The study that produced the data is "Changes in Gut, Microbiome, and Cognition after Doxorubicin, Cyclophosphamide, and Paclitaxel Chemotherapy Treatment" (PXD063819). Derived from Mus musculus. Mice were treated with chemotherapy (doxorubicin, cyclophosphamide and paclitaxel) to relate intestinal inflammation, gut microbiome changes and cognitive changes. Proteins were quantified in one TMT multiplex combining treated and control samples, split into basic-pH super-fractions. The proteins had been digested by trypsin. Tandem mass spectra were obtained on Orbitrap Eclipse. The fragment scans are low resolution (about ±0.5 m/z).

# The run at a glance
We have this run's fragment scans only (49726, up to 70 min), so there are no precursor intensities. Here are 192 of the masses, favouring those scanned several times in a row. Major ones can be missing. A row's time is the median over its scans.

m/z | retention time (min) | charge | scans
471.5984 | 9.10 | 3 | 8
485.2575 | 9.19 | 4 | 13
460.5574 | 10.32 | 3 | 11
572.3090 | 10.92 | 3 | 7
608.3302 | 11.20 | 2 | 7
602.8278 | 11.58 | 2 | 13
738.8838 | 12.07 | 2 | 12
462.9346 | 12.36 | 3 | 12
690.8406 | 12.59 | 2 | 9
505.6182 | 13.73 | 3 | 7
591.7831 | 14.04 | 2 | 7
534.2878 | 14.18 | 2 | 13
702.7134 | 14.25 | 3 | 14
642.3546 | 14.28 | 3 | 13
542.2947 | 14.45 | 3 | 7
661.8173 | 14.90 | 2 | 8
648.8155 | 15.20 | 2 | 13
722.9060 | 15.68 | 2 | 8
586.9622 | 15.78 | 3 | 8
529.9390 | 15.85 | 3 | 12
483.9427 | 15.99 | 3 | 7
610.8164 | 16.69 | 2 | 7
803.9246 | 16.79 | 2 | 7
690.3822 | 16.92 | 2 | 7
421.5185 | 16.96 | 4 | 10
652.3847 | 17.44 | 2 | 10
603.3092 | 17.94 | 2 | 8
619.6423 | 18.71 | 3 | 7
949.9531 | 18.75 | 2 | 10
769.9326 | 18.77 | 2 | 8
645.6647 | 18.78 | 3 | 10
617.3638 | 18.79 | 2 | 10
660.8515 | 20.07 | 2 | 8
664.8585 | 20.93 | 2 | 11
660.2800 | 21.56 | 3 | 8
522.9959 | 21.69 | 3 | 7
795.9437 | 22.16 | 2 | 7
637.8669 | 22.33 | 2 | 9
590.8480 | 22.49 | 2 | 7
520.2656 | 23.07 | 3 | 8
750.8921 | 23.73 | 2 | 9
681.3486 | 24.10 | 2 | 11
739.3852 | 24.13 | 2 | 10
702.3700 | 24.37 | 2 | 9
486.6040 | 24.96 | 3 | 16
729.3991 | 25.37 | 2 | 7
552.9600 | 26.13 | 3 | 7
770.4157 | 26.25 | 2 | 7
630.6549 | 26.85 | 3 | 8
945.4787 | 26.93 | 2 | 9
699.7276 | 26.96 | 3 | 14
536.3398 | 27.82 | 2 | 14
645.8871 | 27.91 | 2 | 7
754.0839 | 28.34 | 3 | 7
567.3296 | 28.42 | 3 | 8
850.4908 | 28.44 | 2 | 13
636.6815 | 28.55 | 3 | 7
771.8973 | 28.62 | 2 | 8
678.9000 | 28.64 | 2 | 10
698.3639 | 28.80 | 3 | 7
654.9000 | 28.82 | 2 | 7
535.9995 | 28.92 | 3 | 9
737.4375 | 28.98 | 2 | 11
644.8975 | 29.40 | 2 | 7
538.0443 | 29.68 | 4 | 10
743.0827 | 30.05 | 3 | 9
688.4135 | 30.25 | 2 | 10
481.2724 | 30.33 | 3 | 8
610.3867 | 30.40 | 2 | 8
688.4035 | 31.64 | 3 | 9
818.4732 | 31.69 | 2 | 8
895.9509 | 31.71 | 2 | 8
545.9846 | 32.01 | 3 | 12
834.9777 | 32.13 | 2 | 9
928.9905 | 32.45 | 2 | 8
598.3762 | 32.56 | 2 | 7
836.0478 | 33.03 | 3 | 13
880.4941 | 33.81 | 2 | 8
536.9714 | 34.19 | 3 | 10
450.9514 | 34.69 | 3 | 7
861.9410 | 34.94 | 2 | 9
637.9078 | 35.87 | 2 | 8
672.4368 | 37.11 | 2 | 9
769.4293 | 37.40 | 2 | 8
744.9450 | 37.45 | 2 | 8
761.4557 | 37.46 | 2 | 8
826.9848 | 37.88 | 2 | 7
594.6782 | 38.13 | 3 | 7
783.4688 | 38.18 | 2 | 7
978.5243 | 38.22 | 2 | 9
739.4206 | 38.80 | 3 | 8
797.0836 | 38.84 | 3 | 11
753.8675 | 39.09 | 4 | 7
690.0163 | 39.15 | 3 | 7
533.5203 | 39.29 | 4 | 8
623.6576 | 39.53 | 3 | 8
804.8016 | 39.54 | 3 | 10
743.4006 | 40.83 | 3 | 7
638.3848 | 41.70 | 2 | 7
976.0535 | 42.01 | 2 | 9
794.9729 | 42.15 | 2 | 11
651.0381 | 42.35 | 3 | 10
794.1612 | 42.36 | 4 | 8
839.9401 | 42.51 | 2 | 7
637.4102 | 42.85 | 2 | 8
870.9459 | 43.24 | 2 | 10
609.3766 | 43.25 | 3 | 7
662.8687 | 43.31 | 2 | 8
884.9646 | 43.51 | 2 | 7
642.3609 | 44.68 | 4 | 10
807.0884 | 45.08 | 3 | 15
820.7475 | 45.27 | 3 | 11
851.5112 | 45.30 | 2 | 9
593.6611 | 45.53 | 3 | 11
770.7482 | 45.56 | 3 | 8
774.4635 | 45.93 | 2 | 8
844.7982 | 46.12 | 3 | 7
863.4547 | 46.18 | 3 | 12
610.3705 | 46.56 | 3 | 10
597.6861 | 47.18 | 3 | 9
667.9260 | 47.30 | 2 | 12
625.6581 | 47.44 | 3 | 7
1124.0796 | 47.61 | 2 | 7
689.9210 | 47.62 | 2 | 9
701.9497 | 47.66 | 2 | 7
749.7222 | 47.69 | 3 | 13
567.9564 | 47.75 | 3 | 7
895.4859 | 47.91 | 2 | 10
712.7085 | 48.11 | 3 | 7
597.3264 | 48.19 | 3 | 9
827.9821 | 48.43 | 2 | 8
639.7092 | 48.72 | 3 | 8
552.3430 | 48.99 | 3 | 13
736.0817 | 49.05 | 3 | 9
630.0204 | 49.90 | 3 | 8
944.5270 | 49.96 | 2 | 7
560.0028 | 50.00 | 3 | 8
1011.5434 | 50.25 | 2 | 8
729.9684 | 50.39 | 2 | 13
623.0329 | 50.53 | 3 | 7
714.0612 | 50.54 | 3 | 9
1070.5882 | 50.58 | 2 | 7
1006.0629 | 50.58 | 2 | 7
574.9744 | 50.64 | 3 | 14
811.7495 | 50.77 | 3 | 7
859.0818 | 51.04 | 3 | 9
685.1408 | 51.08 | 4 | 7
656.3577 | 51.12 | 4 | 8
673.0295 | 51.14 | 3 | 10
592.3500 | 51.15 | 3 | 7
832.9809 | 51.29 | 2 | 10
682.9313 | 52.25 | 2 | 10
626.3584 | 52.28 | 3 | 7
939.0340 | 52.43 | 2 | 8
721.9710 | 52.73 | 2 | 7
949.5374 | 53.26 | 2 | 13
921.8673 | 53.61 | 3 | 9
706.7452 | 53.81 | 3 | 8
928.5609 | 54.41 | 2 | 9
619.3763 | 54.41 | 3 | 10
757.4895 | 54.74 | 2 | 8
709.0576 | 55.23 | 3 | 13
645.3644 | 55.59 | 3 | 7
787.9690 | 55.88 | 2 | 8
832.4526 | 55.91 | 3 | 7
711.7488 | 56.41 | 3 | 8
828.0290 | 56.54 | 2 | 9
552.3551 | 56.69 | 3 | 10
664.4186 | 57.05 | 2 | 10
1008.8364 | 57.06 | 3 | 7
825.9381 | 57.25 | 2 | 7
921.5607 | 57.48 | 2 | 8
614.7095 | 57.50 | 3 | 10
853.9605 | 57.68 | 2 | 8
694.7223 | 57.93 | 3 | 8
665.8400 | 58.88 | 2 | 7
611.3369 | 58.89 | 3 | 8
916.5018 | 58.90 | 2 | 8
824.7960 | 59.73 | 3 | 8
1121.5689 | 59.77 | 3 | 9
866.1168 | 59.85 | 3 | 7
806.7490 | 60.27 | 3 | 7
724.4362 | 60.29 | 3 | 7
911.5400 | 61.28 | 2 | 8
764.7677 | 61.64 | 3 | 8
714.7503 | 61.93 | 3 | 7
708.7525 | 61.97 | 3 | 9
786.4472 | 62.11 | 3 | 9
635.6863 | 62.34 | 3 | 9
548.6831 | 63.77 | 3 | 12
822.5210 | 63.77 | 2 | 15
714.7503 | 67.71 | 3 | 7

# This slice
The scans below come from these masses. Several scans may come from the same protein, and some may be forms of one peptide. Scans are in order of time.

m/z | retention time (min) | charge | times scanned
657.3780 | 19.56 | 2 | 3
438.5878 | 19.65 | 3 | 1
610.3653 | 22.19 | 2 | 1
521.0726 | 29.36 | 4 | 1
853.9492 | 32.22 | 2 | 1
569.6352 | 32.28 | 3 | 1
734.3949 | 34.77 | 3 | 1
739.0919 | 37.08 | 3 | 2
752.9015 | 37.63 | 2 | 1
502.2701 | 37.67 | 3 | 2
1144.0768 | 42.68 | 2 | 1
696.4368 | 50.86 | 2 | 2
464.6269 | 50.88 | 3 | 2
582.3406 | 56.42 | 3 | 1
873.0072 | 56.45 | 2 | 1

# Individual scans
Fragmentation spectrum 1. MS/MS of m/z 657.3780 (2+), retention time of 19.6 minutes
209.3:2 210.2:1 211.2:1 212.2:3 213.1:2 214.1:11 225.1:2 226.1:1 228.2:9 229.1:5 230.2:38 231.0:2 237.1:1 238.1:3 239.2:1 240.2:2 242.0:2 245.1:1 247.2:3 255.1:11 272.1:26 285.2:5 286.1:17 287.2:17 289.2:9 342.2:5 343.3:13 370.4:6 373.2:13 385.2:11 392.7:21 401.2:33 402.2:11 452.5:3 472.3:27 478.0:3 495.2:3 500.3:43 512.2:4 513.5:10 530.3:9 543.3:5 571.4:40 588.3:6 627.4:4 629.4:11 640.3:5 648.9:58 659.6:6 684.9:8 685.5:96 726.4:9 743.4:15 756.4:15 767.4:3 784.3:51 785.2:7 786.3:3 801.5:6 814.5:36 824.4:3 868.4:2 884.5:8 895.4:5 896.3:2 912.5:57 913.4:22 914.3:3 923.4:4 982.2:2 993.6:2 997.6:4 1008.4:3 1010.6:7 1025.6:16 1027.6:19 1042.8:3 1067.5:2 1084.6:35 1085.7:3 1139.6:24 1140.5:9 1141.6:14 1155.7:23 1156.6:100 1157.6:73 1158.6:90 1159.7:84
Top hit: (tmt)-GNVANVQINR
Confidence in the match: confident
Protein: Neutral ceramidase (Asah2, Q9JHE3)
Assignments:
y2	289.2
y4	530.3
y5	629.4
y6	743.4
y7	814.5
y9	1027.6
b1	287.2
b2	401.2
b3	500.3
b4	571.4
b5	685.5
b6	784.3
b7	912.5
b8	1025.6
b9	1139.6
y2-NH3	272.1
y3-NH3	385.2
y4-H2O	512.2
y6-NH3	726.4
y9-NH3	1010.6
b6-NH3	767.4
a2	373.2
a3	472.3
a4	543.3
a6	756.4
a7	884.5
a8	997.6
b6+i	785.2
b9+i	1140.5

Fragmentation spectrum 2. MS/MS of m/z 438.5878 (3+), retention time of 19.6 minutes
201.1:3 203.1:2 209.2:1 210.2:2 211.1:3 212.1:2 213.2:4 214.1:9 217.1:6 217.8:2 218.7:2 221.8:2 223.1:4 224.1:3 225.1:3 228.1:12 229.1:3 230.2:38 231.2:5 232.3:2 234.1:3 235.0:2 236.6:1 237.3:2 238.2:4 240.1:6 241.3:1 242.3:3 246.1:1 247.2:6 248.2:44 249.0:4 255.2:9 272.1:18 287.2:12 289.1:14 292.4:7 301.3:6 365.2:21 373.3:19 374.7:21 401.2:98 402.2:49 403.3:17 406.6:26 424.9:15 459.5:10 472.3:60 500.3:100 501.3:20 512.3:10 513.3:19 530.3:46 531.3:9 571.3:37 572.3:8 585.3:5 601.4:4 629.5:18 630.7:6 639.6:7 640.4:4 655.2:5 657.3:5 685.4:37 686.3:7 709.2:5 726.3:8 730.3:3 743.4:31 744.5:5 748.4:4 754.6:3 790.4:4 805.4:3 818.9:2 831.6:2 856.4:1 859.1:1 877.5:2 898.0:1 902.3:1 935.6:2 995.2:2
Same neutral mass as scan 1, at another charge and at about the same time. The peaks in common include scan 1's b2, b3, b4, b5, y2, y4, y5 and y6.
Top hit: (tmt)-GNVANVQINR
Confidence in the match: confident
Protein: Neutral ceramidase (Asah2, Q9JHE3)
Assignments:
y2	289.1
y3	402.2
y4	530.3
y5	629.5
y6	743.4
b1	287.2
b2	401.2
b3	500.3
b4	571.3
b5	685.4
y2-NH3	272.1
y4-H2O	512.3
a2	373.3
a3	472.3
b8(2+) or y4-NH3	513.3
y3+i	403.3
b3+i	501.3
y4+i	531.3
b4+i	572.3
b5+i	686.3
y6+i	744.5

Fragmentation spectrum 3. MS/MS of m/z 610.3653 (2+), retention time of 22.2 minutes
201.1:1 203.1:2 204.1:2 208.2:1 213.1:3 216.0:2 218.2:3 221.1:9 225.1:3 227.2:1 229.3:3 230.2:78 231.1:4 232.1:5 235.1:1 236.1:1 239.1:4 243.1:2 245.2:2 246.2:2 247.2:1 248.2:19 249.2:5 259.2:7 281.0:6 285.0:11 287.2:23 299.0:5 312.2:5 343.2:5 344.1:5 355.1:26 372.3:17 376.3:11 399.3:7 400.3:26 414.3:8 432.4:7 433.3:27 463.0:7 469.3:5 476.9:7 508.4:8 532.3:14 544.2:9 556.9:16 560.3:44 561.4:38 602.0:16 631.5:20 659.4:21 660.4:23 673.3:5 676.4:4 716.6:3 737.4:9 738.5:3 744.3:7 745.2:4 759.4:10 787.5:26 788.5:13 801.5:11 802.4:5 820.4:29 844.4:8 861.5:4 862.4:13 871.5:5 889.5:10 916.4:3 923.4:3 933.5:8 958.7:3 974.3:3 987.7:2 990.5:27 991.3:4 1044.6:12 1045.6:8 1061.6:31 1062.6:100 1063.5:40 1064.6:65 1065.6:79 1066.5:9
Top hit: (tmt)-GLC(cam)VQGK(tmt)
Confidence in the match: confident
Protein: Tenascin (Tnc, Q80YX1)
Assignments:
y1	376.3
y2	433.3
y3	561.4
y4	660.4
y5	820.4
y6	933.5
b1	287.2
b2	400.3
b3	560.3
b4	659.4
b5	787.5
b6	844.4
a1	259.2
a2	372.3
a3	532.3
b5+i	788.5

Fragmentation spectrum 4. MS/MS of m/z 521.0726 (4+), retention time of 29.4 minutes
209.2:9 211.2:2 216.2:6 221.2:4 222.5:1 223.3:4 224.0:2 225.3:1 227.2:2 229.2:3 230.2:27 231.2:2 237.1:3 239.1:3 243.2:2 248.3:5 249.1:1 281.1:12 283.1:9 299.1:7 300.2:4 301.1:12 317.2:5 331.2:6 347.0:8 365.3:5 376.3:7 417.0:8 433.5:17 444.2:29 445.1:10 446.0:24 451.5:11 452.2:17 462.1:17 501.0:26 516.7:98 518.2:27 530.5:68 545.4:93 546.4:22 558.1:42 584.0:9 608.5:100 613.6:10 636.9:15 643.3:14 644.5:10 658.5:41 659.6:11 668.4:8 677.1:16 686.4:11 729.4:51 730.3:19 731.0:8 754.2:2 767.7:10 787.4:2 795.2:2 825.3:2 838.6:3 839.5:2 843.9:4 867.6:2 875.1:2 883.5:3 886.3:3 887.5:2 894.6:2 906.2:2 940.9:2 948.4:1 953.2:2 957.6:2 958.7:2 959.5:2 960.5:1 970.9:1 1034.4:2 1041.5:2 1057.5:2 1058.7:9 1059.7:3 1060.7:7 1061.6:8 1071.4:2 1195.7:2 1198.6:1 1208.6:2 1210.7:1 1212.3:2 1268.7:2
Top hit: (tmt)-SIDIAHTNLK(tmt)PGK(tmt)
Confidence in the match: confident
Protein: Neutral ceramidase (Asah2, Q9JHE3)
Assignments:
y1	376.3
y2	433.5
y3	530.5
y5(2+)	501.0
y6(2+)	558.1
y7(2+)	608.5
y8(2+)	677.1
b1	317.2
b3	545.4
b4	658.5
b5	729.4
b10(3+)	518.2
b10-H2O(2+)	767.7
precursor-H2O(4+)	516.7
b3+i	546.4
b4+i	659.6
b5+i	730.3

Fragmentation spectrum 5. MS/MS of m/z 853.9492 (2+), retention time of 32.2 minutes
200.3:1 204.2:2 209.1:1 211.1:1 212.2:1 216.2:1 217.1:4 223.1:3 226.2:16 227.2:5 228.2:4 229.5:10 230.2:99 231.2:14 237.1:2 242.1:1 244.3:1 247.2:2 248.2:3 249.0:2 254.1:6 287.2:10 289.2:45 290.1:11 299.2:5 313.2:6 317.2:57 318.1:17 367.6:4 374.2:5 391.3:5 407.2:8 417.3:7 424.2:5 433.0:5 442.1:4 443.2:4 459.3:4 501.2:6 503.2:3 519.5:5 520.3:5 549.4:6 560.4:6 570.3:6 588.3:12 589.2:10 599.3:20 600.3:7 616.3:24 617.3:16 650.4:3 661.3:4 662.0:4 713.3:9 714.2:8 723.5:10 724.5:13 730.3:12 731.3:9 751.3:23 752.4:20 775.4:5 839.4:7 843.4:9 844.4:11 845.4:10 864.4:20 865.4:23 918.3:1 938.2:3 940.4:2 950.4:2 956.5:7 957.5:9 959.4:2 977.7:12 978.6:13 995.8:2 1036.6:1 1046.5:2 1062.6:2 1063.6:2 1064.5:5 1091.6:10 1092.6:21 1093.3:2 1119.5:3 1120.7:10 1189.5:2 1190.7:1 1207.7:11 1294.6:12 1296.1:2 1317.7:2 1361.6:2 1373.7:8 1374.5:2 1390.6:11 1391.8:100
Top hit: (tmt)-SPSSYLLNPQSER
Confidence in the match: confident
Protein: Neutral ceramidase (Asah2, Q9JHE3)
Assignments:
y3	391.3
y5	616.3
y6	730.3
y7	843.4
y8	956.5
y9	1119.5
y12	1390.6
b1	317.2
b4	588.3
b5	751.3
b6	864.4
b8	1091.6
y3-NH3	374.2
y5-NH3	599.3
y6-NH3	713.3
y12-NH3	1373.7
b4-H2O	570.3
a1	289.2
a8	1063.6
y5-NH3+i	600.3
y12-NH3+i	1374.5

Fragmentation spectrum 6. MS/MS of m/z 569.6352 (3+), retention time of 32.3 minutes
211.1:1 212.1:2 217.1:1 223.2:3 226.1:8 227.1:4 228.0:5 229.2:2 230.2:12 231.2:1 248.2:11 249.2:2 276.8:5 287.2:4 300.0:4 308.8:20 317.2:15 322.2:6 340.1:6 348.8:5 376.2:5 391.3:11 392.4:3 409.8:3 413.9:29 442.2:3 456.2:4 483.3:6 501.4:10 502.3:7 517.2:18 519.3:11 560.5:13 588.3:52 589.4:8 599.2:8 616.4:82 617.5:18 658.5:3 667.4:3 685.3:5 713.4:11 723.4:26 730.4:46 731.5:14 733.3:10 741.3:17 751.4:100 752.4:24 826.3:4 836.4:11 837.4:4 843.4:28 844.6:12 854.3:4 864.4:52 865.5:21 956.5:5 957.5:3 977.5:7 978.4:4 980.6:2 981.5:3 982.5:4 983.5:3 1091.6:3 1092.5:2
Same neutral mass as scan 5, in a different charge state and at about the same time. Recurring here: scan 5's b5, b6, b8, y3, y5, y6, y7 and y8.
Top hit: (tmt)-SPSSYLLNPQSER
Confidence in the match: confident
Protein: Neutral ceramidase (Asah2, Q9JHE3)
Assignments:
y3	391.3
y4	519.3
y5	616.4
y5(2+)	308.8
y6	730.4
y7	843.4
y8	956.5
y9(2+)	560.5
b1	317.2
b3	501.4
b4	588.3
b5	751.4
b6	864.4
b7	977.5
b8	1091.6
y2-NH3	287.2
y6-NH3	713.4
b3-H2O	483.3
b5-H2O	733.3
a5	723.4
y3+i	392.4
b4+i	589.4
y5+i	617.5
y6+i	731.5
b5+i	752.4
y7+i	844.6
b6+i	865.5
y8+i	957.5
b7+i	978.4
b8+i	1092.5

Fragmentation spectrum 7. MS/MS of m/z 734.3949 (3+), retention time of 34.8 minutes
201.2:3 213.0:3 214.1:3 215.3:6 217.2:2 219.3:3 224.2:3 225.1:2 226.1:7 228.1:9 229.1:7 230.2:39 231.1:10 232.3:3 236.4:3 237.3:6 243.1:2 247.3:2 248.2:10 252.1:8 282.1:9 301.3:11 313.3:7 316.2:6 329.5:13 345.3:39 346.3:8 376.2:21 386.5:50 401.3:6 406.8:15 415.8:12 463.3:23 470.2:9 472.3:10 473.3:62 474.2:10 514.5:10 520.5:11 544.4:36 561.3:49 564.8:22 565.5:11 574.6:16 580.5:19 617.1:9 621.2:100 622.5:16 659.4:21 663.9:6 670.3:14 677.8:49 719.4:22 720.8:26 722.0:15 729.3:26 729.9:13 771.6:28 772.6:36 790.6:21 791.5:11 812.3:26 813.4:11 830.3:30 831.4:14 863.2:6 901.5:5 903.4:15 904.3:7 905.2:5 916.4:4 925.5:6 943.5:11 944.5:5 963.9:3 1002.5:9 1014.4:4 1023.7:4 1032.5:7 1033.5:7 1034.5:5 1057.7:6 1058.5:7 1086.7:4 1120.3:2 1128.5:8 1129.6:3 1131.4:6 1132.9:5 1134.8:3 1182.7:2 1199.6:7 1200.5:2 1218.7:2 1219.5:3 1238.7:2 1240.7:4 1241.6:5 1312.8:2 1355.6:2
Top hit: (tmt)-ESDPATINAATEIDAPK(tmt)
Confidence in the match: confident
Protein: Tenascin (Tnc, Q80YX1)
Assignments:
y1	376.2
y2	473.3
y2(2+)	237.3
y3	544.4
y4	659.4
y6	901.5
y7	1002.5
b3	561.3
b5	729.3
b6	830.3
b6(2+)	415.8
b7	943.5
b7(2+)	472.3
b8	1057.7
b9	1128.5
b9(2+)	564.8
b10	1199.6
b7-H2O	925.5
b8-H2O(2+)	520.5
y5 or y13(2+)	772.6
y2+i	474.2
b6+i	831.4
b7+i	944.5
b9+i	1129.6
b10+i	1200.5

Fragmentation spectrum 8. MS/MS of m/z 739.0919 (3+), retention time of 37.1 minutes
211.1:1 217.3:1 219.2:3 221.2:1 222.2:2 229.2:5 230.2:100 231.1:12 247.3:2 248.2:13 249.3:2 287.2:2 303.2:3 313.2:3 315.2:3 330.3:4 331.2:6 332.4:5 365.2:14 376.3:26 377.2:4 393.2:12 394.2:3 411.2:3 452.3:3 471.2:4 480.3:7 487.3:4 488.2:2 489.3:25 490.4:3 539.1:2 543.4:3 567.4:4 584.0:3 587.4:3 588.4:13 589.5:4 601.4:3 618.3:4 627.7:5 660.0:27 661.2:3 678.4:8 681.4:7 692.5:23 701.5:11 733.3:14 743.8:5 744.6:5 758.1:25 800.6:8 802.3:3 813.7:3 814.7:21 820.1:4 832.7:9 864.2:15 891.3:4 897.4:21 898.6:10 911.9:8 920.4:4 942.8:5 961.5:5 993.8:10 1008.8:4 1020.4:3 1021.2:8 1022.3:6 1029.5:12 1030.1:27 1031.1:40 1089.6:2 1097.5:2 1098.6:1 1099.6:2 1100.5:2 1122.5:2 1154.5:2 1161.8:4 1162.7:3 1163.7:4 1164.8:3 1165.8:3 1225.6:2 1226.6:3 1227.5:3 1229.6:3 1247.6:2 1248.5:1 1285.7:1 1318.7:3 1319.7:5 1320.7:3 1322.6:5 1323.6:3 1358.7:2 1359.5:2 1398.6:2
Top hit: (tmt)-YSSNTDK(tmt)EMLVLK(tmt)
Confidence in the match: confident
Protein: Neutral ceramidase (Asah2, Q9JHE3)
Assignments:
y1	376.3
y2	489.3
y3	588.4
y4	701.5
y5	832.7
y6	961.5
y7(2+)	660.0
b1	393.2
b2	480.3
b3	567.4
b4	681.4
b6	897.4
b8(2+)	692.5
b9(2+)	758.1
b10(2+)	814.7
b11(2+)	864.2
a1	365.2
a2	452.3
precursor-H2O(3+)	733.3
y1+i	377.2
b1+i	394.2
y2+i	490.4
y3+i	589.5

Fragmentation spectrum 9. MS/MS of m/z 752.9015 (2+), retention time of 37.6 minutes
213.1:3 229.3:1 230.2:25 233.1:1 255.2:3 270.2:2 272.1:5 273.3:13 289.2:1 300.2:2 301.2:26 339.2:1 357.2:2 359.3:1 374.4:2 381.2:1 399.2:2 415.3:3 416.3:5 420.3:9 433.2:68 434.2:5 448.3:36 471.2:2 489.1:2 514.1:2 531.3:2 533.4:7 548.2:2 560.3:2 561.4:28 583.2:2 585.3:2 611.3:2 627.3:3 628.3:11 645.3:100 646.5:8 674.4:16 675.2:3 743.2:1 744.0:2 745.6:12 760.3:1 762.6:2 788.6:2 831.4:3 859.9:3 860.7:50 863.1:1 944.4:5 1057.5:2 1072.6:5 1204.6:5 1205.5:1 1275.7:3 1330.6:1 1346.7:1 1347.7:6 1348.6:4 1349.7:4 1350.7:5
Top hit: (tmt)-AFILADPDGSNR
Confidence in the match: confident
Protein: Neutral ceramidase (Asah2, Q9JHE3)
Assignments:
y2	289.2
y4	433.2
y6	645.3
y8	831.4
y9	944.4
y10	1057.5
y11	1204.6
b1	301.2
b2	448.3
b3	561.4
b4	674.4
b5	745.6
b6	860.7
b8	1072.6
y2-NH3	272.1
y4-H2O	415.3
y5-NH3	531.3
y6-H2O	627.3
y6-NH3	628.3
a1	273.3
a2	420.3
a3	533.4
y4+i	434.2
b4+i	675.2
y11+i	1205.5

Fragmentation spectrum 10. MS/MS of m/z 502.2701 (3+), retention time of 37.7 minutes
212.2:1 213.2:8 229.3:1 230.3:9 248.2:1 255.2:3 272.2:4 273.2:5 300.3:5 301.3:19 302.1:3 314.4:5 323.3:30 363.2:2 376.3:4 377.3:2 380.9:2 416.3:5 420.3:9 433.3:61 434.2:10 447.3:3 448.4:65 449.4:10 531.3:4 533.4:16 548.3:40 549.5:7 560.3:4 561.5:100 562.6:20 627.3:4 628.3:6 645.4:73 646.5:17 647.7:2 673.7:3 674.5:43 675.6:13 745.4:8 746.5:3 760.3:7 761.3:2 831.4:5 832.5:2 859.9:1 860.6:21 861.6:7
The same neutral mass as scan 9, at another charge and at about the same time. The peaks in common include that scan's b2, b3, b4, b5, b6, y4, y6 and y8.
Top hit: (tmt)-AFILADPDGSNR
Confidence in the match: confident
Protein: Neutral ceramidase (Asah2, Q9JHE3)
Assignments:
y3	376.3
y4	433.3
y5	548.3
y6	645.4
y6(2+)	323.3
y7	760.3
y7(2+)	380.9
y8	831.4
b1	301.3
b2	448.4
b3	561.5
b4	674.5
b5	745.4
b6	860.6
y2-NH3	272.2
y5-NH3	531.3
y6-H2O	627.3
y6-NH3	628.3
a1	273.2
a2	420.3
a3	533.4
y4+i	434.2
b2+i	449.4
y5+i	549.5
b3+i	562.6
y6+i	646.5
b4+i	675.6
b5+i	746.5
y7+i	761.3
y8+i	832.5
b6+i	861.6

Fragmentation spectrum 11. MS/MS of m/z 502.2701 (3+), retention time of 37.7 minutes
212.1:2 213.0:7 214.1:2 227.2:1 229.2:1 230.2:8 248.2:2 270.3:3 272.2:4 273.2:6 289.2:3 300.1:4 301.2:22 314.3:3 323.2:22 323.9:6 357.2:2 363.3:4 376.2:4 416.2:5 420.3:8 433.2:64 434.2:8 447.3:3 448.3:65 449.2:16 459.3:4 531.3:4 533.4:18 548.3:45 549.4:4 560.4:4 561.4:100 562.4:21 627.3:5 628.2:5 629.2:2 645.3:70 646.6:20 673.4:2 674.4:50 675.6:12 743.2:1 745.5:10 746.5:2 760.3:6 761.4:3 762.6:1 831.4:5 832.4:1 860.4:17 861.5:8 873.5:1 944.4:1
Same precursor as scan 10 and at about the same time. Shared peaks include that scan's b6, y3, y4, y5, y6, y6(2+), y7 and y8.
Top hit: (tmt)-AFILADPDGSNR
Confidence in the match: confident
Protein: Neutral ceramidase (Asah2, Q9JHE3)
Assignments:
y2	289.2
y3	376.2
y4	433.2
y5	548.3
y6	645.3
y6(2+)	323.2
y7	760.3
y8	831.4
y9	944.4
b1	301.2
b2	448.3
b3	561.4
b4	674.4
b5	745.5
b6	860.4
y5-NH3	531.3
y6-H2O	627.3
a1	273.2
a2	420.3
a3	533.4
y4+i	434.2
b2+i	449.2
y5+i	549.4
b3+i	562.4
b4+i	675.6
b5+i	746.5
y7+i	761.4
y8+i	832.4
b6+i	861.5

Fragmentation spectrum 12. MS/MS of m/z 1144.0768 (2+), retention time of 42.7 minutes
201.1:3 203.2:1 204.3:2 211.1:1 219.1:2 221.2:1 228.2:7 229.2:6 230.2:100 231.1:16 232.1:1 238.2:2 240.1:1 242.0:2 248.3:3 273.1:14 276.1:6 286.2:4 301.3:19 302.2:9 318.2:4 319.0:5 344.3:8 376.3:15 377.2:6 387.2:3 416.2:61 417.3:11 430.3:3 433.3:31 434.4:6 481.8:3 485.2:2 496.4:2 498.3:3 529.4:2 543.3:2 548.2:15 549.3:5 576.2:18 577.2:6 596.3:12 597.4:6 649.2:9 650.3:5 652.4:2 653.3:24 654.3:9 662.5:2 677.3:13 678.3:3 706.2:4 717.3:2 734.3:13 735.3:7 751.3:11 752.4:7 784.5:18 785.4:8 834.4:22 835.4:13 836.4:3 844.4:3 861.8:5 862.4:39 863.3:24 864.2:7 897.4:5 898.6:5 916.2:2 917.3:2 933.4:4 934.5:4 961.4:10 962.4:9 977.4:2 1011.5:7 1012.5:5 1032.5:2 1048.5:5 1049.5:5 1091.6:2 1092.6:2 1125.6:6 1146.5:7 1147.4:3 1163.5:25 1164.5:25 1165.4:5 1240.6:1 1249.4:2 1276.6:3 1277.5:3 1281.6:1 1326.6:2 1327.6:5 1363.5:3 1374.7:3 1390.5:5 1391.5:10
Top hit: (tmt)-ADC(cam)TGQVSDINLMGYGK(tmt)
Confidence in the match: confident
Protein: Neutral ceramidase (Asah2, Q9JHE3)
Assignments:
y1	376.3
y2	433.3
y3	596.3
y4	653.3
y5	784.5
y6	897.4
y7	1011.5
y10	1326.6
b1	301.3
b2	416.2
b3	576.2
b4	677.3
b5	734.3
b6	862.4
b7	961.4
b8	1048.5
b9	1163.5
b10	1276.6
b11	1390.5
b6-H2O	844.4
b9-NH3	1146.5
a1	273.1
a3	548.2
a4	649.2
a6	834.4
a7	933.4
b2+i	417.3
y2+i	434.4
b3+i	577.2
y3+i	597.4
y4+i	654.3
b4+i	678.3
b5+i	735.3
y5+i	785.4
b6+i	863.3
y7+i	1012.5
b9-NH3+i	1147.4

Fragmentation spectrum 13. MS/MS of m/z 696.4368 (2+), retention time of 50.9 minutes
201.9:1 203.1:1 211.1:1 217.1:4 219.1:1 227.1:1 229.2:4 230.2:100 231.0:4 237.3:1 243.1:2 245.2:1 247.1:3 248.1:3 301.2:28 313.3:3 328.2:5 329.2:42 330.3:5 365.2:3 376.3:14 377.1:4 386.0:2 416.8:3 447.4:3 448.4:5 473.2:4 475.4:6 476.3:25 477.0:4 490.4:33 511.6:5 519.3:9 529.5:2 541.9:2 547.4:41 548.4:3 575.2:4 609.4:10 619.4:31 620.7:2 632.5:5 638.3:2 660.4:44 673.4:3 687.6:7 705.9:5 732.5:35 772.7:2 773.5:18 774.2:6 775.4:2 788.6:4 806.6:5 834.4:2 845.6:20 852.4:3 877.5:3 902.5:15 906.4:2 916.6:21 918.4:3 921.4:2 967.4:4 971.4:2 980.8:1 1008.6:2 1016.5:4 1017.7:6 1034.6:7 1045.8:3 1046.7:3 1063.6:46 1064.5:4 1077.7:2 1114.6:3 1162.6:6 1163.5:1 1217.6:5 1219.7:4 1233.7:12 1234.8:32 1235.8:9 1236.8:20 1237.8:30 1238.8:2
Top hit: (tmt)-VFAILENK(tmt)
Confidence in the match: confident
Protein: Tenascin (Tnc, Q80YX1)
Assignments:
y1	376.3
y2	490.4
y3	619.4
y4	732.5
y5	845.6
y6	916.6
y7	1063.6
b1	329.2
b2	476.3
b3	547.4
b4	660.4
b5	773.5
b6	902.5
b7	1016.5
a1	301.2
a2	448.4
a3	519.3
a4	632.5
precursor-H2O(2+)	687.6
y1+i	377.1
b3+i	548.4
y7+i	1064.5

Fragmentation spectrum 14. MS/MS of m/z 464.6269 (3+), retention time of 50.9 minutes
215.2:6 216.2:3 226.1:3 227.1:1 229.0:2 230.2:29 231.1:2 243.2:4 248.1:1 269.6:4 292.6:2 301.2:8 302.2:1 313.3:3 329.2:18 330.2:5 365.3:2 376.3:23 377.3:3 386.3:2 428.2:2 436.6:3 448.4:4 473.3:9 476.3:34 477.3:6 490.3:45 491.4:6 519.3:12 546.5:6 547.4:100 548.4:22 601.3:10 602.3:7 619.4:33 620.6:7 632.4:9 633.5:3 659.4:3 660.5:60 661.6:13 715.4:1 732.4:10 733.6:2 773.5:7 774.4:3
Same neutral mass as scan 13, in a different charge state and at about the same time. The peaks in common include scan 13's b2, b3, b4, b5, y1, y2, y3 and y4.
Top hit: (tmt)-VFAILENK(tmt)
Confidence in the match: confident
Protein: Tenascin (Tnc, Q80YX1)
Assignments:
y1	376.3
y2	490.3
y3	619.4
y4	732.4
b1	329.2
b2	476.3
b3	547.4
b4	660.5
b5	773.5
y2-NH3	473.3
y3-H2O	601.3
a1	301.2
a2	448.4
a3	519.3
a4	632.4
y1+i	377.3
b2+i	477.3
y2+i	491.4
b3+i	548.4
b4+i	661.6
y4+i	733.6
b5+i	774.4

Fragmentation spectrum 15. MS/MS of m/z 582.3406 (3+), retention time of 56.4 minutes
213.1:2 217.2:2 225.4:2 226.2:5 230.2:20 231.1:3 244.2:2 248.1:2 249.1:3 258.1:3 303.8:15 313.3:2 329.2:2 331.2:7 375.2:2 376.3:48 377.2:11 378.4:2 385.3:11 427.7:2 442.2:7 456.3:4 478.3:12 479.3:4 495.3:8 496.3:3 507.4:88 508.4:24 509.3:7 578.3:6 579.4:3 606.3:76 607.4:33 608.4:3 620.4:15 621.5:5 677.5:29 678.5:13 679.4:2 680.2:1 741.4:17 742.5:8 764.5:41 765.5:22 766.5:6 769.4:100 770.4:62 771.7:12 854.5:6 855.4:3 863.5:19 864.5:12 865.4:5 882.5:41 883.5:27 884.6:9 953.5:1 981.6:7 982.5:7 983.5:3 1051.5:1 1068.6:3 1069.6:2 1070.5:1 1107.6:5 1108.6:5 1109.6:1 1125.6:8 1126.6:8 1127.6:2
Top hit: (tmt)-TFQYIVSGIMK(tmt)
Confidence in the match: confident
Protein: Neutral ceramidase (Asah2, Q9JHE3)
Assignments:
y1	376.3
y2	507.4
y3	620.4
y4	677.5
y5	764.5
y6	863.5
b1	331.2
b2	478.3
b3	606.3
b3(2+)	303.8
b4	769.4
b4(2+)	385.3
b5	882.5
b6	981.6
b7	1068.6
b8	1125.6
b8-H2O	1107.6
a3	578.3
a4	741.4
y1+i	377.2
b2+i	479.3
y2+i	508.4
b3+i	607.4
y3+i	621.5
y4+i	678.5
y5+i	765.5
b4+i	770.4
y6+i	864.5
b5+i	883.5

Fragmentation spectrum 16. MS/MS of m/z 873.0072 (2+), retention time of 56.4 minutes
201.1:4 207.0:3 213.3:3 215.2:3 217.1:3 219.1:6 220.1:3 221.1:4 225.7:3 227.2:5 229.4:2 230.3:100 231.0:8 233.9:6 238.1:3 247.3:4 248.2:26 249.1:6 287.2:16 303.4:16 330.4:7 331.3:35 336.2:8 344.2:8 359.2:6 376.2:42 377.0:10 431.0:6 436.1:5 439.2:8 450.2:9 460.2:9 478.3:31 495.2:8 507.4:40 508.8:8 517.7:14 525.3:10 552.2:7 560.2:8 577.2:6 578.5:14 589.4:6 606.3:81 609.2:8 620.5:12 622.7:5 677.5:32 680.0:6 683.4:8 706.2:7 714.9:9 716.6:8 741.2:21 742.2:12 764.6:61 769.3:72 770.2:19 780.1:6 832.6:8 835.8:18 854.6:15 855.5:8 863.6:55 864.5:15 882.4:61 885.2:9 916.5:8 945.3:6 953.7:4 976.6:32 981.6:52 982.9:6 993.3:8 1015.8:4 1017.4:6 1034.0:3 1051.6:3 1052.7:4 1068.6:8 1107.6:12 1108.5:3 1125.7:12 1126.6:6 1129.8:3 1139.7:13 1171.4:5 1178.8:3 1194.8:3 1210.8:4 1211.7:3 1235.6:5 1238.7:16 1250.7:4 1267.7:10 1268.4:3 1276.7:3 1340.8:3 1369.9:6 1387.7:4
Same neutral mass as scan 15, at another charge and at about the same time. Recurring here: scan 15's b7, b8, y1, y2, y3, y4, y5 and y6.
Top hit: (tmt)-TFQYIVSGIMK(tmt)
Confidence in the match: confident
Protein: Neutral ceramidase (Asah2, Q9JHE3)
Assignments:
y1	376.2
y2	507.4
y3	620.5
y4	677.5
y5	764.6
y6	863.6
y7	976.6
y8	1139.7
y9	1267.7
b1	331.3
b2	478.3
b3	606.3
b4	769.3
b5	882.4
b6	981.6
b7	1068.6
b8	1125.7
b9	1238.7
b10	1369.9
y1-NH3	359.2
y9-NH3	1250.7
b2-H2O	460.2
b3-NH3	589.4
b7-NH3	1051.6
b8-H2O	1107.6
a1	303.4
a2	450.2
a3	578.5
a5	854.6
a9	1210.8
b4+i	770.2
b8-H2O+i	1108.5
b8+i	1126.6

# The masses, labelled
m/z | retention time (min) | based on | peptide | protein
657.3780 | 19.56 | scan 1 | (tmt)-GNVANVQINR | Asah2
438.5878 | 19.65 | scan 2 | (tmt)-GNVANVQINR | Asah2
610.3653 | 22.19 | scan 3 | (tmt)-GLC(cam)VQGK(tmt) | Tnc
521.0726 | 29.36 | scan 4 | (tmt)-SIDIAHTNLK(tmt)PGK(tmt) | Asah2
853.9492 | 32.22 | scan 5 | (tmt)-SPSSYLLNPQSER | Asah2
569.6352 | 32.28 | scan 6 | (tmt)-SPSSYLLNPQSER | Asah2
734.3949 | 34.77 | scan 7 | (tmt)-ESDPATINAATEIDAPK(tmt) | Tnc
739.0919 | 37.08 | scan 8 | (tmt)-YSSNTDK(tmt)EMLVLK(tmt) | Asah2
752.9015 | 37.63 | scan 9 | (tmt)-AFILADPDGSNR | Asah2
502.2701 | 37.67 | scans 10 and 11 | (tmt)-AFILADPDGSNR | Asah2
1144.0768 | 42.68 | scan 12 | (tmt)-ADC(cam)TGQVSDINLMGYGK(tmt) | Asah2
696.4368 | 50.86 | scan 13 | (tmt)-VFAILENK(tmt) | Tnc
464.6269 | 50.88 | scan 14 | (tmt)-VFAILENK(tmt) | Tnc
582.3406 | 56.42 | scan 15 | (tmt)-TFQYIVSGIMK(tmt) | Asah2
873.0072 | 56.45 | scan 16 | (tmt)-TFQYIVSGIMK(tmt) | Asah2

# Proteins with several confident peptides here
- Scans 1, 2, 4, 5, 6, 8, 9, 10, 11, 12, 15 and 16: 7 peptides of Neutral ceramidase (Asah2, Q9JHE3). These scans cover residues 85-101, 117-128, 195-218, 224-246 and 249-261 of its 756 residues.
- Scans 3, 7, 13 and 14: 3 peptides of Tenascin (Tnc, Q80YX1). These scans cover residues 447-453, 692-699 and 973-989 of its 2110 residues.